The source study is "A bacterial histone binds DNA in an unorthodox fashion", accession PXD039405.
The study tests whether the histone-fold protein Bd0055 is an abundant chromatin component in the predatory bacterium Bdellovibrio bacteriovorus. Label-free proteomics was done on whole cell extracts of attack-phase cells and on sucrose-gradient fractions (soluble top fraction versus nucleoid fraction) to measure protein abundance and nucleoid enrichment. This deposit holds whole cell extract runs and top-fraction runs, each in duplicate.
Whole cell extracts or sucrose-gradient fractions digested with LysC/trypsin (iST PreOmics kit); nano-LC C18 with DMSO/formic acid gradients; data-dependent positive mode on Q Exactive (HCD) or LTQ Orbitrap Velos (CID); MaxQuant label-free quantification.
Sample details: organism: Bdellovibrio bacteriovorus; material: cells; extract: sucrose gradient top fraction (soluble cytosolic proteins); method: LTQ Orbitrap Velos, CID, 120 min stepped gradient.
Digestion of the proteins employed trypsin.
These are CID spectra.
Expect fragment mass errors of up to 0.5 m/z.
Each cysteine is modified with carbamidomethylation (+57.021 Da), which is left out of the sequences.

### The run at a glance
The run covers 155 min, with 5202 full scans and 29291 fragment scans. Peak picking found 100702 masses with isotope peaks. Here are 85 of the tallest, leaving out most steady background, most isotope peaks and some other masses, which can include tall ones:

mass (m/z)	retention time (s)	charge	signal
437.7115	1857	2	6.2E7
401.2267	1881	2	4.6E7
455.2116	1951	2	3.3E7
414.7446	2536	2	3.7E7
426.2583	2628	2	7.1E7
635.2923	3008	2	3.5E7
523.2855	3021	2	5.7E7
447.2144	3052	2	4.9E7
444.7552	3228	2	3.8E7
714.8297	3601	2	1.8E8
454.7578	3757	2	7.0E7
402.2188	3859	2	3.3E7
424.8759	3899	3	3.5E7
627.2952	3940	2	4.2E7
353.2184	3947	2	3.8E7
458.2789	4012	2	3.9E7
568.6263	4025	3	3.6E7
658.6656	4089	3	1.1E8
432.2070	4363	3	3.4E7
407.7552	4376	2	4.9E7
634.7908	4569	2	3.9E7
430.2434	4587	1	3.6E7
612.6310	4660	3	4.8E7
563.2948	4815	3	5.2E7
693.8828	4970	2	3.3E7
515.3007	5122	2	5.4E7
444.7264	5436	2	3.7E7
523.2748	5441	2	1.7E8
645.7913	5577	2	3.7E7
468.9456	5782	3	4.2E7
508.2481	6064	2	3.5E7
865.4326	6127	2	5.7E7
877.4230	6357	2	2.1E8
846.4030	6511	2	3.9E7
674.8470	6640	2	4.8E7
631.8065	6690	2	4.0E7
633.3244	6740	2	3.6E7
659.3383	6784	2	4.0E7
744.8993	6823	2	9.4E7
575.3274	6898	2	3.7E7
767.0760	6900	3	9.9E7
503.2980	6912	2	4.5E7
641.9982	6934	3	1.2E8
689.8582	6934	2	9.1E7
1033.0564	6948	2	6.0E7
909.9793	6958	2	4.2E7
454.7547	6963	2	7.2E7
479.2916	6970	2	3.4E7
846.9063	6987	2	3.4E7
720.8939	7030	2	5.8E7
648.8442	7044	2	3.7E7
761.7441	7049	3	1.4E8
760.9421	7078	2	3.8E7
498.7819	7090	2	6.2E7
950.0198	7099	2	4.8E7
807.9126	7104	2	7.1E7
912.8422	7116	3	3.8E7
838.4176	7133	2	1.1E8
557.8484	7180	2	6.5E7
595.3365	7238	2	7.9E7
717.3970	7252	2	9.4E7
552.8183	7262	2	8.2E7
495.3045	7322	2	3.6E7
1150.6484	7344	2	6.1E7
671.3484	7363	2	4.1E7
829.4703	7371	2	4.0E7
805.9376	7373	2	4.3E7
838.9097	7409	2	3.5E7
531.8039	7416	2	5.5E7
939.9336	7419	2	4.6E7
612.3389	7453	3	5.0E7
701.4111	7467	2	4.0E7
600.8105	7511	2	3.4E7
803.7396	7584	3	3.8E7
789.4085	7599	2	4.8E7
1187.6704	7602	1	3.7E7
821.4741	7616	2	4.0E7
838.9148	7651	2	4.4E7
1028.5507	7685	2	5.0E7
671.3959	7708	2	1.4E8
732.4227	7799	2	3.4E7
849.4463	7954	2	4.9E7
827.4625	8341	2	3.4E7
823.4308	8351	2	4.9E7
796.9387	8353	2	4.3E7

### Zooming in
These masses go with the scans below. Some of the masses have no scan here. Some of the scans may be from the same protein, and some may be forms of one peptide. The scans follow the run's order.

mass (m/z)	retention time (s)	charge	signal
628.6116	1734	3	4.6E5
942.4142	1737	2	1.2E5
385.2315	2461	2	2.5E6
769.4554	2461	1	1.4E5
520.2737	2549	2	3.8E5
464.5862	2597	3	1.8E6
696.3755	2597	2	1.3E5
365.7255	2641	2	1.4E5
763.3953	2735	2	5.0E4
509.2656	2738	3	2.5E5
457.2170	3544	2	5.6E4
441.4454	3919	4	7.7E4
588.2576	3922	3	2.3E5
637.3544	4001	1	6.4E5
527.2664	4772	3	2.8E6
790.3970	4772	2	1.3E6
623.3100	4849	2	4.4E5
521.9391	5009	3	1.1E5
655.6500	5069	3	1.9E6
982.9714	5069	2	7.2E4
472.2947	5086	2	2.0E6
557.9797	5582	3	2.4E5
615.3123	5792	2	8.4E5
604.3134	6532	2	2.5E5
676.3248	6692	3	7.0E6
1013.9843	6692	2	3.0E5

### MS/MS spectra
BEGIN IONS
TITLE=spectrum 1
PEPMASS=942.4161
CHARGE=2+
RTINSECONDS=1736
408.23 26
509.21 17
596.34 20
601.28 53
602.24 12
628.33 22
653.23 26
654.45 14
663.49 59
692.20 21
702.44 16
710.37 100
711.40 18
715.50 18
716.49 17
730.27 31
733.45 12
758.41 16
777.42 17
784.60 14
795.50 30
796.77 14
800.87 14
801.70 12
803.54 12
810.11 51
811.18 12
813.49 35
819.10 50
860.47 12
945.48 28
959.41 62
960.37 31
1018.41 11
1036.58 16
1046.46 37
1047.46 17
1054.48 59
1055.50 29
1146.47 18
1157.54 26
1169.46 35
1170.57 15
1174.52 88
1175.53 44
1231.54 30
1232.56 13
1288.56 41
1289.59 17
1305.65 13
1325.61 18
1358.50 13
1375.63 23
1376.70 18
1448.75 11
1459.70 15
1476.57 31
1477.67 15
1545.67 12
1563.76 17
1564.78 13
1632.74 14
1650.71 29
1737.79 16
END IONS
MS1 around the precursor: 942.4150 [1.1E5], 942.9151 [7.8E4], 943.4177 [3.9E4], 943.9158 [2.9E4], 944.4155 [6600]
Ions assigned: 408.23 y4 | 509.21 y5 +T | 596.34 y6 +S | 653.23 y7 +G | 710.37 y8 +G | 1054.48 y11 +ESQ | 1169.46 y12 +D | 1325.61 y13 +R | 663.49 y13(2+) | 784.60 y15(2+) +IE | 715.50 b6 | 959.41 b8 +DE | 1046.46 b9 +S | 1174.52 b10 +Q | 1231.54 b11 +G | 1288.56 b12 +G | 1375.63 b13 +S | 1476.57 b14 +T | 1563.76 b15 +S | 1650.71 b16 +S | 1737.79 b17 +S | 1157.54 b10-NH3 | 1358.50 b13-NH3 | 1459.70 b14-NH3 | 1545.67 b15-H2O | 1632.74 b16-H2O | 1018.41 a9 | 711.40 y8 isotope | 960.37 b8 isotope | 1047.46 b9 isotope | 1055.50 y11 isotope | 1170.57 y12 isotope | 1175.53 b10 isotope | 1232.56 b11 isotope | 1289.59 b12 isotope | 1376.70 b13 isotope | 1477.67 b14 isotope | 1564.78 b15 isotope
Best hit: NDSIERDESQGGSTSSSK (0.99)

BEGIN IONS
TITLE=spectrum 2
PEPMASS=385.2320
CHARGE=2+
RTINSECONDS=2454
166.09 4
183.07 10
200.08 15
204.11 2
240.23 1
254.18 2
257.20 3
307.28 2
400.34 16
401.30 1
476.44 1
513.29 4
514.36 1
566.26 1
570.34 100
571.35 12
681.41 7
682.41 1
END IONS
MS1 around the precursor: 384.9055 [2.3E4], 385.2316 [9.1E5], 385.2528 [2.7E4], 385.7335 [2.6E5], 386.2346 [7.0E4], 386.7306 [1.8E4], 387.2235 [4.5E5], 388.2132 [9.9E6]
Ions assigned: 204.11 y2 +GK | 400.34 y4 +PV | 513.29 y5 +L | 570.34 y6 +G | 200.08 b2 +AQ | 681.41 y7-NH3 | 183.07 b2-NH3 | 401.30 y4 isotope | 514.36 y5 isotope | 571.35 y6 isotope | 682.41 y7-NH3 isotope
Best hit: AQGLPVGK (0.99)

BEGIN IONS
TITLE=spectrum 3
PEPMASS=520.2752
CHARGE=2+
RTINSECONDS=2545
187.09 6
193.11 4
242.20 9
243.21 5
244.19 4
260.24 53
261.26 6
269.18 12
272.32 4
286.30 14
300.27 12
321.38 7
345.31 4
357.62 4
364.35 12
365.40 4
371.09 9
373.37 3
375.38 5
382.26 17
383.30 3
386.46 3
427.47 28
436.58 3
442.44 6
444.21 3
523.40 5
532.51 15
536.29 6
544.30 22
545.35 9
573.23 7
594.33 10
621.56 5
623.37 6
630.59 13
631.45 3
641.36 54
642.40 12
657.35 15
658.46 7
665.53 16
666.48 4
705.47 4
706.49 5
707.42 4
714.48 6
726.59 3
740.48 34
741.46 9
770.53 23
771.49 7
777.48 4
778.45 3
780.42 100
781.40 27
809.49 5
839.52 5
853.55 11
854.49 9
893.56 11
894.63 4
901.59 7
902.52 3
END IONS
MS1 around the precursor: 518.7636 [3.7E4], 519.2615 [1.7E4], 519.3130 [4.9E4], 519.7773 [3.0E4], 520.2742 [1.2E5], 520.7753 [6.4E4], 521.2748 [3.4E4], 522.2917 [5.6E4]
Ions assigned: 260.24 y2 +LK | 375.38 y3 +D | 641.36 y5 +HE | 740.48 y6 +V | 371.09 y6(2+) | 853.55 y7 +I | 427.47 y7(2+) | 187.09 b2 +GE | 300.27 b3 +I | 536.29 b5 +VH | 665.53 b6 +E | 780.42 b7 +D | 893.56 b8 +L | 242.20 y2-H2O | 623.37 y5-H2O | 272.32 a3 | 642.40 y5 isotope | 666.48 b6 isotope | 741.46 y6 isotope | 781.40 b7 isotope | 894.63 b8 isotope
Best hit: GEIVHEDLK (0.99)

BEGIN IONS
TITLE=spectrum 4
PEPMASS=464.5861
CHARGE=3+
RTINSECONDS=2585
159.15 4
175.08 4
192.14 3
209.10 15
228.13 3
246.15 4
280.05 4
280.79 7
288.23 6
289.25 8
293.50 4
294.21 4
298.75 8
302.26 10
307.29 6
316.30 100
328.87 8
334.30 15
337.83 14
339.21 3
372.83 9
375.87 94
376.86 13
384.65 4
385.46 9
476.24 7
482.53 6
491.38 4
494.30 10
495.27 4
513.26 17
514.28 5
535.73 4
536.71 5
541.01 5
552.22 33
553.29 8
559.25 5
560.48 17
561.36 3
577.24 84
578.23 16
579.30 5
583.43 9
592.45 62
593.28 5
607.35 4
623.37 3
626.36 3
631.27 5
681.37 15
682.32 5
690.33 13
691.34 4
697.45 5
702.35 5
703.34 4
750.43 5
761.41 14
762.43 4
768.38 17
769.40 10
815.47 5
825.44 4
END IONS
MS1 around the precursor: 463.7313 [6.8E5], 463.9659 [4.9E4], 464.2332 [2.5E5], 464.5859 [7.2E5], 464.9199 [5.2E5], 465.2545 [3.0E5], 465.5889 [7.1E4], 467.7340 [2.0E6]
Ions assigned: 294.21 y2 +M[Oxidation]K | 577.24 y5 +PSV | 289.25 y5(2+) | 690.33 y6 +L | 761.41 y7 +A | 592.45 y11(2+) | 209.10 b2 +AH | 280.05 b3 +A | 494.30 b5 +TI | 631.27 b6 +H | 316.30 b6(2+) | 702.35 b7 +A | 815.47 b8 +L | 623.37 b12(2+) | 559.25 y5-H2O | 583.43 y11-H2O(2+) | 476.24 b5-H2O | 495.27 b5 isotope | 578.23 y5 isotope | 691.34 y6 isotope | 762.43 y7 isotope
Best hit: AHATIHALPSVM[Oxidation]K (0.99)

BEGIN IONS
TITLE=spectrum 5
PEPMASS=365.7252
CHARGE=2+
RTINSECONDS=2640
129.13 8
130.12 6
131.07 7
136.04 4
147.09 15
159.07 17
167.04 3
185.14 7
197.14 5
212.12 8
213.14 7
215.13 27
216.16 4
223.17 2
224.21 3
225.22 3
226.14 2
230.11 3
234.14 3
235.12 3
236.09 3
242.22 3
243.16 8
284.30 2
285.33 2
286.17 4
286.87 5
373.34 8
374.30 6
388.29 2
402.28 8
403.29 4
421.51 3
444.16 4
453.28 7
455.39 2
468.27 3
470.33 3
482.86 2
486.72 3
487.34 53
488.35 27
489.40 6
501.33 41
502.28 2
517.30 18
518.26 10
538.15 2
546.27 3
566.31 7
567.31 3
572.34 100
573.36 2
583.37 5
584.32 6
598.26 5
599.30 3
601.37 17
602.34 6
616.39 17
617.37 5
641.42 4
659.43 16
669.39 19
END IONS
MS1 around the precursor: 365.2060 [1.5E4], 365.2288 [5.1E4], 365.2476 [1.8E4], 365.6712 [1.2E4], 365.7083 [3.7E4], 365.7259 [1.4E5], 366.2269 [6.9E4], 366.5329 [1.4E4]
Ions assigned: 147.09 y1 +K | 373.34 y3 +LL | 501.33 y5 +GA | 572.34 y6 +A | 659.43 y7 +S | 159.07 b2 +AS | 230.11 b3 +A | 584.32 b7 | 129.13 y1-H2O | 242.22 y2-H2O | 243.16 y2-NH3 | 641.42 y7-H2O | 212.12 b3-H2O | 453.28 b6-H2O | 566.31 b7-H2O | 131.07 a2 | 502.28 y5 isotope | 567.31 b7-H2O isotope | 573.36 y6 isotope
Best hit: ASAGALLK (0.95)

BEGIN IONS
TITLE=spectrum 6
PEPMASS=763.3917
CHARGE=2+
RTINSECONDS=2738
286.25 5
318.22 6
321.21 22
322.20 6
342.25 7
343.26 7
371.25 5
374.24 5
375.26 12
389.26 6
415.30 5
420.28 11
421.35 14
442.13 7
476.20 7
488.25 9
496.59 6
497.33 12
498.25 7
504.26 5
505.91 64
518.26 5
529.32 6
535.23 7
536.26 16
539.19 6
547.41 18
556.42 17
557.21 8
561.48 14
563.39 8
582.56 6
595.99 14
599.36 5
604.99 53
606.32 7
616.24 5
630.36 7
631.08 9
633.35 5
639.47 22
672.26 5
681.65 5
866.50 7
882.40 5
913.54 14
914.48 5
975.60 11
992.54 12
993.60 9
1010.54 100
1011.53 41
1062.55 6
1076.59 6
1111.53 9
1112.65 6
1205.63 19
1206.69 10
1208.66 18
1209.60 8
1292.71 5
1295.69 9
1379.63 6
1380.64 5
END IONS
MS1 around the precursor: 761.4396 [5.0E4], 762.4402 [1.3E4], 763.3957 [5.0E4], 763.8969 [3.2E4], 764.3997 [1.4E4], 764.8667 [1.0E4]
Ions assigned: 321.21 y3 +SSK | 563.39 y5 +LE | 913.54 y8 +PRP | 1010.54 y9 +P | 505.91 y9(2+) | 1111.53 y10 +T | 556.42 y10(2+) | 1208.66 y11 +P | 604.99 y11(2+) | 1295.69 y12 +S | 318.22 b3 +TES | 415.30 b4 +P | 866.50 b8 | 1076.59 b10 +PL | 1205.63 b11 +E | 1292.71 b12 +S | 1379.63 b13 +S | 992.54 y9-H2O | 547.41 y10-H2O(2+) | 595.99 y11-H2O(2+) | 639.47 y12-H2O(2+) | 488.25 a5 | 914.48 y8 isotope | 993.60 y9-H2O isotope | 1011.53 y9 isotope | 1112.65 y10 isotope | 1206.69 b11 isotope | 1209.60 y11 isotope | 1380.64 b13 isotope
Best hit: TESPTPPRPLESSK (0.90)

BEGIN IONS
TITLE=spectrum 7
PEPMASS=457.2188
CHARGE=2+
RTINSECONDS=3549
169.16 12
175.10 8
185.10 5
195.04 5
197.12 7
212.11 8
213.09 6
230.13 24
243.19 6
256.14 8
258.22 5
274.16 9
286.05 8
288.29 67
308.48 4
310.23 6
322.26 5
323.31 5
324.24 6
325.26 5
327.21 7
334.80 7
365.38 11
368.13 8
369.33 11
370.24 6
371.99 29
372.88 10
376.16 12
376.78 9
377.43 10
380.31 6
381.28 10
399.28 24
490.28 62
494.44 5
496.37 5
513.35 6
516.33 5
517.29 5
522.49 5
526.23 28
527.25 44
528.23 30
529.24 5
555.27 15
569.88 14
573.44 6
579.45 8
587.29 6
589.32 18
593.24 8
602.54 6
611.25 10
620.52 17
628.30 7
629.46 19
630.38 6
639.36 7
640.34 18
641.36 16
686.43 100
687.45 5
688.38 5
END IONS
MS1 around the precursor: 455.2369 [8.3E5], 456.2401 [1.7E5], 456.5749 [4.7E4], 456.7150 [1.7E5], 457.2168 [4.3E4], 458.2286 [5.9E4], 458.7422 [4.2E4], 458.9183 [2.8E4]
Ions assigned: -
Best hit: unidentified

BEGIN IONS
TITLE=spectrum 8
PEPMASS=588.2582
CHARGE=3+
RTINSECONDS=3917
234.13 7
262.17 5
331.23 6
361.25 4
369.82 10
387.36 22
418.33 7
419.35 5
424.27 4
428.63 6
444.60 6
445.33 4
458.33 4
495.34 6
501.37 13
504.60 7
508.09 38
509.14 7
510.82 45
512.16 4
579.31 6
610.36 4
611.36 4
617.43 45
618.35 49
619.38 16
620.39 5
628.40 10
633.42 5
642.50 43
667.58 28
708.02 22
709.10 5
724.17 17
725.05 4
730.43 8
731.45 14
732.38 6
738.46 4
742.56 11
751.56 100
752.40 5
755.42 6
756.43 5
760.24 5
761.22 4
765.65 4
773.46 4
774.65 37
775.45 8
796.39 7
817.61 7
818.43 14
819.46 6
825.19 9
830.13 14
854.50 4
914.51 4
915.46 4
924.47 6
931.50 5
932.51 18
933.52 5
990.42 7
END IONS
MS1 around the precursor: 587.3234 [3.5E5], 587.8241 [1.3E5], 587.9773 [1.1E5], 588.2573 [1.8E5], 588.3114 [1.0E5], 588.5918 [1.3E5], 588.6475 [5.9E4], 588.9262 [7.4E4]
Ions assigned: 361.25 y3 +VSR | 508.09 y4 +F | 579.31 y5 +A | 773.46 y7 +GH | 387.36 y7(2+) | 642.50 y11(2+) | 708.02 y12(2+) +M | 825.19 y14(2+) +FS | 617.43 b5 | 990.42 b8 +EED | 628.40 b11(2+) +GHA | 331.23 b3-H2O | 234.13 a2 | 501.37 b13(3+) or y13(3+) | 742.56 b13-H2O(2+) or y13-H2O(2+) | 751.56 y13(2+) or b13(2+) | 509.14 y4 isotope
Best hit: NFSMHEEDGHAFVSR (0.99)

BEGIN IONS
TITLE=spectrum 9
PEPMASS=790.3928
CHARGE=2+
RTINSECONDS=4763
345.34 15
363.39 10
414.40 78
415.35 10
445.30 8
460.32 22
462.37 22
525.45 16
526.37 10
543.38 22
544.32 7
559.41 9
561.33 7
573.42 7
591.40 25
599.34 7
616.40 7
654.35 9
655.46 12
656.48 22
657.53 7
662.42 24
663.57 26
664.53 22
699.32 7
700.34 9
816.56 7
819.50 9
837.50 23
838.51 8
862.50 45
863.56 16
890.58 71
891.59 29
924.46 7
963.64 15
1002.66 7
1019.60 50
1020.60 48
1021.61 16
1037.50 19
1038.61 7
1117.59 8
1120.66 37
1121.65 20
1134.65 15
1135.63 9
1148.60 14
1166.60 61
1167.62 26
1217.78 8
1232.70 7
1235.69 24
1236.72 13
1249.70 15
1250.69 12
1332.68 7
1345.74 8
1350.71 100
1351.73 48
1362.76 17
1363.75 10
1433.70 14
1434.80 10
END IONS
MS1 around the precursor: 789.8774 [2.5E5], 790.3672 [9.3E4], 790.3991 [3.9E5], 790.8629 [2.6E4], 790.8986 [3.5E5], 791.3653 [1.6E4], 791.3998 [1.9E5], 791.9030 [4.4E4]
Ions assigned: 414.40 y4 | 543.38 y5 +E | 656.48 y6 +L | 890.58 y8 +FS | 1019.60 y9 +E | 1120.66 y10 +T | 1235.69 y11 +D | 1350.71 y12 +D | 345.34 b3 +TKD | 460.32 b4 +D | 561.33 b5 +T | 837.50 b7 +EF | 924.46 b8 +S | 1037.50 b9 +L | 1166.60 b10 +E | 1362.76 b12 +PV | 1433.70 b13 +A | 525.45 y5-H2O | 363.39 y7-H2O(2+) | 1002.66 y9-NH3 | 1217.78 y11-H2O | 1332.68 y12-H2O | 819.50 b7-H2O | 1148.60 b10-H2O | 1345.74 b12-NH3 | 662.42 a6 | 415.35 y4 isotope | 657.53 y6 isotope | 838.51 b7 isotope | 891.59 y8 isotope | 1038.61 b9 isotope | 1121.65 y10 isotope | 1167.62 b10 isotope | 1236.72 y11 isotope | 1351.73 y12 isotope | 1363.75 b12 isotope | 1434.80 b13 isotope
Best hit: TKDDTEFSLEPVAK (0.99)

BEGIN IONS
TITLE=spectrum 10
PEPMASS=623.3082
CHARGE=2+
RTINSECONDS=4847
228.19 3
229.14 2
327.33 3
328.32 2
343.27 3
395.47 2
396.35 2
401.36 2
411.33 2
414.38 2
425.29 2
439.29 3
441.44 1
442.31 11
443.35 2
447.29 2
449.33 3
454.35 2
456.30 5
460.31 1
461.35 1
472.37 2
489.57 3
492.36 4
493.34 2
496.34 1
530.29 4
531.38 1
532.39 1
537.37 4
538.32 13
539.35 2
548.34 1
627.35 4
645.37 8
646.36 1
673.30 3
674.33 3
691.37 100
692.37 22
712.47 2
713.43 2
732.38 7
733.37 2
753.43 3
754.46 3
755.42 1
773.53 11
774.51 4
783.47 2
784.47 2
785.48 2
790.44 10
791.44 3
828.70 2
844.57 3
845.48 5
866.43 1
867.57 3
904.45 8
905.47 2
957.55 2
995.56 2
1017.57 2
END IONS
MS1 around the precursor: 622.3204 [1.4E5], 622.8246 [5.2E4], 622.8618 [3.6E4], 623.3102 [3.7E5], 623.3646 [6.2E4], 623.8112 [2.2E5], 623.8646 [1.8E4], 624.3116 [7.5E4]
Ions assigned: 691.37 y6 | 790.44 y7 +V | 904.45 y8 +N | 1017.57 y9 +L | 456.30 b4 | 673.30 y6-H2O | 674.33 y6-NH3 | 773.53 y7-NH3 | 439.29 b4-NH3 | 537.37 b5-H2O | 538.32 b5-NH3 | 539.35 b5-NH3 isotope | 692.37 y6 isotope | 774.51 y7-NH3 isotope | 791.44 y7 isotope | 905.47 y8 isotope
Best hit: LDLNVPM[Oxidation]ENGK (0.95)

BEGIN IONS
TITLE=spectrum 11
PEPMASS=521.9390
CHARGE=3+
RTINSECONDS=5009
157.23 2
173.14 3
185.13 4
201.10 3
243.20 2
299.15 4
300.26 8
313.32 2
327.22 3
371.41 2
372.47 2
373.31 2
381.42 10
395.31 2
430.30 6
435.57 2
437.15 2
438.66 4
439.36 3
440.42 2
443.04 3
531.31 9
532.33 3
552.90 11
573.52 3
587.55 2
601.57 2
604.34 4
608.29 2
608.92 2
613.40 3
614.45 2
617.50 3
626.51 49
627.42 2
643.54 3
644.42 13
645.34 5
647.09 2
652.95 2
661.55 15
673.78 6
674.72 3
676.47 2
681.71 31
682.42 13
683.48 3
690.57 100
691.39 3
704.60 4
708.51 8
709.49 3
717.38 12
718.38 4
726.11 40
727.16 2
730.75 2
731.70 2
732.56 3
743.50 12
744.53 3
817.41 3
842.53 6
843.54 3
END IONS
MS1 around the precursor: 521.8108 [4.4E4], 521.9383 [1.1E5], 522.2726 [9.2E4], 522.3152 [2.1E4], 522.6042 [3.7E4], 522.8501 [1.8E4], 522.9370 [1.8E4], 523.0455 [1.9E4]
Ions assigned: 531.31 y4 | 381.42 y6(2+) +TE | 552.90 y9(2+) +DLD | 626.51 y10(2+) +F | 690.57 y11(2+) +Q | 726.11 y12(2+) +A | 185.13 b2 +LA | 313.32 b3 +Q | 743.50 y6-H2O | 532.33 y4 isotope | 744.53 y6-H2O isotope
Best hit: LAQFDLDTERVEK (0.99)

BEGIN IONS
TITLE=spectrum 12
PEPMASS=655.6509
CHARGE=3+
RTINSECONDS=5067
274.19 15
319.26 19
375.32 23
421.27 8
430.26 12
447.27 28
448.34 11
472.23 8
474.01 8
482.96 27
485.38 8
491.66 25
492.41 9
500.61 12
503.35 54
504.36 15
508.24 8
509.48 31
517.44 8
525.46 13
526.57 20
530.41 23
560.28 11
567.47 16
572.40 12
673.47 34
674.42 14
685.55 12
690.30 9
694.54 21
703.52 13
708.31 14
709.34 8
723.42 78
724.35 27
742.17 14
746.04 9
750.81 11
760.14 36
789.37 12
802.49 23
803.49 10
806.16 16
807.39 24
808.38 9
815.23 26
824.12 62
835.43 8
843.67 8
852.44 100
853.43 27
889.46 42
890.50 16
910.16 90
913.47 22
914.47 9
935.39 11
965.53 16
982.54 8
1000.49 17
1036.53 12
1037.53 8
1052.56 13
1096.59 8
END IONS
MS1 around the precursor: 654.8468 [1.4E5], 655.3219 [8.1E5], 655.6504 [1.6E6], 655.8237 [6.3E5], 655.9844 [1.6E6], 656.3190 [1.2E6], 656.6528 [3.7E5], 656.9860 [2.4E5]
Ions assigned: 319.26 y3 +GDK | 447.27 y4 +Q | 560.28 y5 +L | 723.42 y6 +Y | 852.44 y7 +E | 965.53 y8 +L | 1052.56 y9 +S | 742.17 y15(2+) | 913.47 b10 | 1000.49 b11 +S | 703.52 b14(2+) +LEY | 760.14 b15(2+) +L | 824.12 b16(2+) +Q | 910.16 b18(2+) +GD | 430.26 y4-NH3 | 835.43 y7-NH3 | 982.54 b11-H2O | 694.54 b14-H2O(2+) | 448.34 y4 isotope | 724.35 y6 isotope | 853.43 y7 isotope | 914.47 b10 isotope
Best hit: MTHISTGGGASLEYLQGDK (0.99)

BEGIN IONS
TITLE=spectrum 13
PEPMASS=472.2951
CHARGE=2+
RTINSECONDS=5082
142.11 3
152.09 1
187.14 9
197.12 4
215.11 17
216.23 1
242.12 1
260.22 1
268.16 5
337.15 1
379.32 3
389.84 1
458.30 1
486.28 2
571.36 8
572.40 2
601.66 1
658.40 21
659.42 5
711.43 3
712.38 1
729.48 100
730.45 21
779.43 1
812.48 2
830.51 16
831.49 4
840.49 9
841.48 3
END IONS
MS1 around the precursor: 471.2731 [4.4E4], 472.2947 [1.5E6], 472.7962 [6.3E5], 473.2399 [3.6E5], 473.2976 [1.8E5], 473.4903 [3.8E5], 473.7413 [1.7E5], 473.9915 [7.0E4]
Ions assigned: 260.22 y2 +IK | 571.36 y5 +LPT | 658.40 y6 +S | 729.48 y7 +A | 830.51 y8 +T | 215.11 b2 +IT | 486.28 b5 +ASL | 711.43 y7-H2O | 812.48 y8-H2O | 197.12 b2-H2O | 268.16 b3-H2O | 779.43 b8-H2O | 187.14 a2 | 572.40 y5 isotope | 659.42 y6 isotope | 730.45 y7 isotope | 831.49 y8 isotope
Best hit: ITASLPTIK (0.99)

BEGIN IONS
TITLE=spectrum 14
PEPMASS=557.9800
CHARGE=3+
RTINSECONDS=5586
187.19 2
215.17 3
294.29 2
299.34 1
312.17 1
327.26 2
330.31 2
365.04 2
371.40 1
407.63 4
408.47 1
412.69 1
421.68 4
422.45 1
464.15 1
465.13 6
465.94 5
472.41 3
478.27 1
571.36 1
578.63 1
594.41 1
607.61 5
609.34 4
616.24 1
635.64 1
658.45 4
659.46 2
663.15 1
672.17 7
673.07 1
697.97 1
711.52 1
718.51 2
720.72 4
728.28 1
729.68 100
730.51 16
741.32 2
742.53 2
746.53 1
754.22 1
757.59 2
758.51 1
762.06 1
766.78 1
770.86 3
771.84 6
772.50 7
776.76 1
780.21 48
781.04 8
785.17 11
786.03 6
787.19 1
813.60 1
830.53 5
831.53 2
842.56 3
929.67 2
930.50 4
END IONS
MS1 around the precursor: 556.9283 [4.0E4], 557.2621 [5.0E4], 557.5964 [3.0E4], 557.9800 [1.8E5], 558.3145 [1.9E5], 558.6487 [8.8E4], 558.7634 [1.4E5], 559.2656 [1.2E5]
Against scan 13, this peptide measures about 728.34 Da heavier. Recurring here: scan 13's b2, y6 and y8.
Ions assigned: 658.45 y6 | 830.53 y8 +TA | 607.61 y11(2+) +NRI | 672.17 y12(2+) +E | 729.68 y13(2+) +D | 780.21 y14(2+) +T | 215.17 b2 +IT | 842.56 b7 | 659.46 y6 isotope | 831.53 y8 isotope
Best hit: ITDENRITASLPTIK (0.99)

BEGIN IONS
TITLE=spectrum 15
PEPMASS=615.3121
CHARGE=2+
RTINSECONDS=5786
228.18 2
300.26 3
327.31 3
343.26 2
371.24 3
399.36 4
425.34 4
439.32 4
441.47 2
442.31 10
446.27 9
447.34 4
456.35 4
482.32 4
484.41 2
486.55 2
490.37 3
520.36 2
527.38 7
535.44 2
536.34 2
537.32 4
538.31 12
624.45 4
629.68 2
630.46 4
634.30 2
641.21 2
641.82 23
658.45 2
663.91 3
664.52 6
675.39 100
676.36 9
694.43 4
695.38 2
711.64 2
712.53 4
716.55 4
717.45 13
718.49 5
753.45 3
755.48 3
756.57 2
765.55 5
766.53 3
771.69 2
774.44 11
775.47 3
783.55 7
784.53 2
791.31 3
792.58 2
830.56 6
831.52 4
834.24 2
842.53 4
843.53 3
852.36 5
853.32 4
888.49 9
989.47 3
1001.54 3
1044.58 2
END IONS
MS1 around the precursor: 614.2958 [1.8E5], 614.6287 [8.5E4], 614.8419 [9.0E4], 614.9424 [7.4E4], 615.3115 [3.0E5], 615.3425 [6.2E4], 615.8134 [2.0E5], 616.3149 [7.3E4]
Relative to scan 10, the neutral mass is about 15.99 Da lighter. Recurring here: scan 10's b4. Moved by the same mass: scan 10's y6 to 675.39, y7 to 774.44, y8 to 888.49, y9 to 1001.54.
Ions assigned: 447.34 y4 | 675.39 y6 +PM | 774.44 y7 +V | 888.49 y8 +N | 1001.54 y9 +L | 456.35 b4 | 783.55 b7 +VPM | 300.26 y3-H2O | 658.45 y6-NH3 | 439.32 b4-NH3 | 537.32 b5-H2O | 538.31 b5-NH3 | 765.55 b7-H2O | 527.38 a5 | 624.45 a6 | 755.48 a7 | 676.36 y6 isotope | 775.47 y7 isotope | 784.53 b7 isotope
Best hit: LDLNVPMENGK (0.99)

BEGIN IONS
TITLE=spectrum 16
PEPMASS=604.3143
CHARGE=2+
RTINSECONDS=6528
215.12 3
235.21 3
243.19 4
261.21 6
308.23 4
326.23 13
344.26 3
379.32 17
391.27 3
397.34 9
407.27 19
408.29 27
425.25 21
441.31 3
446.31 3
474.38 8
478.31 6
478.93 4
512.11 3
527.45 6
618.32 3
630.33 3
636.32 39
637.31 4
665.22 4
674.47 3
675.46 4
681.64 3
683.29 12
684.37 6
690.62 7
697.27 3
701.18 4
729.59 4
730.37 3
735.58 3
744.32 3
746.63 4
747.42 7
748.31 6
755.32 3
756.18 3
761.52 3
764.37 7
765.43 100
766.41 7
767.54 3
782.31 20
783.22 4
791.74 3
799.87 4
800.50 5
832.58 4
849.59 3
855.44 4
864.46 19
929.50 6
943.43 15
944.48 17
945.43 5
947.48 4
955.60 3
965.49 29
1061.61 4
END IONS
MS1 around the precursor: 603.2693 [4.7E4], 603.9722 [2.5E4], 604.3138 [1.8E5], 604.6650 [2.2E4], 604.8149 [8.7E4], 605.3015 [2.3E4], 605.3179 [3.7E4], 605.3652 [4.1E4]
Ions assigned: 261.21 y2 +NK | 408.29 y3 +F | 636.32 y5 +EV | 765.43 y6 +E | 864.46 y7 +V | 965.49 y8 +T | 344.26 b3 +ELT | 800.50 b7 | 391.27 y3-NH3 | 618.32 y5-H2O | 747.42 y6-H2O | 326.23 b3-H2O | 425.25 b4-H2O | 683.29 b6-H2O | 782.31 b7-H2O | 929.50 b8-H2O | 215.12 a2 | 637.31 y5 isotope | 684.37 b6-H2O isotope | 766.41 y6 isotope | 783.22 b7-H2O isotope
Best hit: ELTVEEVFNK (0.99)

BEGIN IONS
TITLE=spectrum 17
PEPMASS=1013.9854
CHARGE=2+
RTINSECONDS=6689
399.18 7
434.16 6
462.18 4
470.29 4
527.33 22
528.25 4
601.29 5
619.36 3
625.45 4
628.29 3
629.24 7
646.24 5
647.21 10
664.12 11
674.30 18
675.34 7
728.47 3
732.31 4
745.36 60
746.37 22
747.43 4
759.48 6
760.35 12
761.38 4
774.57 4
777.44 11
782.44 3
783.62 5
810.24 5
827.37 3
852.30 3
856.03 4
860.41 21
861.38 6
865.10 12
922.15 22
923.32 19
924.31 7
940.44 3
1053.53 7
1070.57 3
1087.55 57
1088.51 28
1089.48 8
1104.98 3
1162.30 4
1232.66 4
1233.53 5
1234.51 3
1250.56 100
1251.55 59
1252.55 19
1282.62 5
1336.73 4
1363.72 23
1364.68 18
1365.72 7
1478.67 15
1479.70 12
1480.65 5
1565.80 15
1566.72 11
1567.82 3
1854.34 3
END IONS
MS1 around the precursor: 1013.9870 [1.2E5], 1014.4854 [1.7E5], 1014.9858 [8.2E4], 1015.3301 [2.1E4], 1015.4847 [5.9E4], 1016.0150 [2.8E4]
Ions assigned: 399.18 y3 +SHR | 470.29 y4 +A | 527.33 y5 +G | 674.30 y6 +F | 745.36 y7 +A | 860.41 y8 +D | 1087.55 y10 +IN | 1250.56 y11 +Y | 1363.72 y12 +I | 1478.67 y13 +D | 1565.80 y14 +S | 783.62 y14(2+) | 865.10 y15(2+) +Y | 922.15 y16(2+) +N | 462.18 b4 | 664.12 b6 +SD | 777.44 b7 +I | 940.44 b8 +Y | 1053.53 b9 +I | 1282.62 b11 +ND | 728.47 y7-NH3 | 1070.57 y10-NH3 | 1232.66 y11-H2O | 1233.53 y11-NH3 | 856.03 y15-H2O(2+) | 646.24 b6-H2O | 647.21 b6-NH3 | 759.48 b7-H2O | 760.35 b7-NH3 | 1336.73 b12-NH3 | 434.16 a4 | 528.25 y5 isotope | 675.34 y6 isotope | 746.37 y7 isotope | 761.38 b7-NH3 isotope | 861.38 y8 isotope | 1088.51 y10 isotope | 1234.51 y11-NH3 isotope | 1251.55 y11 isotope | 1364.68 y12 isotope | 1479.70 y13 isotope | 1566.72 y14 isotope
Best hit: IANYSDIYINDAFGASHR (0.99)

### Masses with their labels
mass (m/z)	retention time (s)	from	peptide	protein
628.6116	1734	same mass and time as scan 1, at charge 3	NDSIERDESQGGSTSSSK	Outer membrane protein beta-barrel domain-containing protein (Q6MID6)
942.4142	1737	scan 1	NDSIERDESQGGSTSSSK	Outer membrane protein beta-barrel domain-containing protein (Q6MID6)
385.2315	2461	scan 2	AQGLPVGK	pgk
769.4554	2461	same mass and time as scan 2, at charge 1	AQGLPVGK	pgk
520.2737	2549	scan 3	GEIVHEDLK	23S rRNA methyltransferase (Q6MMJ6)
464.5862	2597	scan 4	AHATIHALPSVM[Oxidation]K	pgk
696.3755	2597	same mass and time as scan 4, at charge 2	AHATIHALPSVM[Oxidation]K	pgk
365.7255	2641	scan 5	ASAGALLK	23S rRNA methyltransferase (Q6MMJ6)
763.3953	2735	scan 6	TESPTPPRPLESSK	Outer membrane protein beta-barrel domain-containing protein (Q6MID6)
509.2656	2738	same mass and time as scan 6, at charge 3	TESPTPPRPLESSK	Outer membrane protein beta-barrel domain-containing protein (Q6MID6)
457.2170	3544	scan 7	unlabelled	-
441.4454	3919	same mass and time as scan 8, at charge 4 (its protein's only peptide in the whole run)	NFSMHEEDGHAFVSR	fer (rests on one peptide)
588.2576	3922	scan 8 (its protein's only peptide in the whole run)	NFSMHEEDGHAFVSR	fer (rests on one peptide)
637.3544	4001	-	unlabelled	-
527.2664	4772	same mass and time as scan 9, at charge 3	TKDDTEFSLEPVAK	pgk
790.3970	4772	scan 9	TKDDTEFSLEPVAK	pgk
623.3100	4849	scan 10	LDLNVPM[Oxidation]ENGK	pgk
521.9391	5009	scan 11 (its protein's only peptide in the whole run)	LAQFDLDTERVEK	ABC-type transporter with fused ATP-binding and permease domain (Q6MK69) (rests on one peptide)
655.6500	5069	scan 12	MTHISTGGGASLEYLQGDK	pgk
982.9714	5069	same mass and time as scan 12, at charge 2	MTHISTGGGASLEYLQGDK	pgk
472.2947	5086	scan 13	ITASLPTIK	pgk
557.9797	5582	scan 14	ITDENRITASLPTIK	pgk
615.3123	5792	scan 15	LDLNVPMENGK	pgk
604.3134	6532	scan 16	ELTVEEVFNK	corB
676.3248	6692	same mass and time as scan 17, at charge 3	IANYSDIYINDAFGASHR	pgk
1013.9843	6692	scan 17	IANYSDIYINDAFGASHR	pgk

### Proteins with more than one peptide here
- Scans 1 and 6: 2 peptides of Outer membrane protein beta-barrel domain-containing protein (Bd3226, Q6MID6). These scans cover residues 99-112 and 148-165 of its 305 residues.
- Scans 2, 4, 9, 10, 12, 13, 14, 15 and 17: 8 peptides of Phosphoglycerate kinase (pgk, P62410). These scans cover residues 25-50, 70-83, 139-169, 234-241 and 371-389 of its 401 residues.
- Scans 3 and 5: 2 peptides of 23S rRNA methyltransferase (Bd1632, Q6MMJ6). These scans cover residues 51-59 and 158-165 of its 251 residues.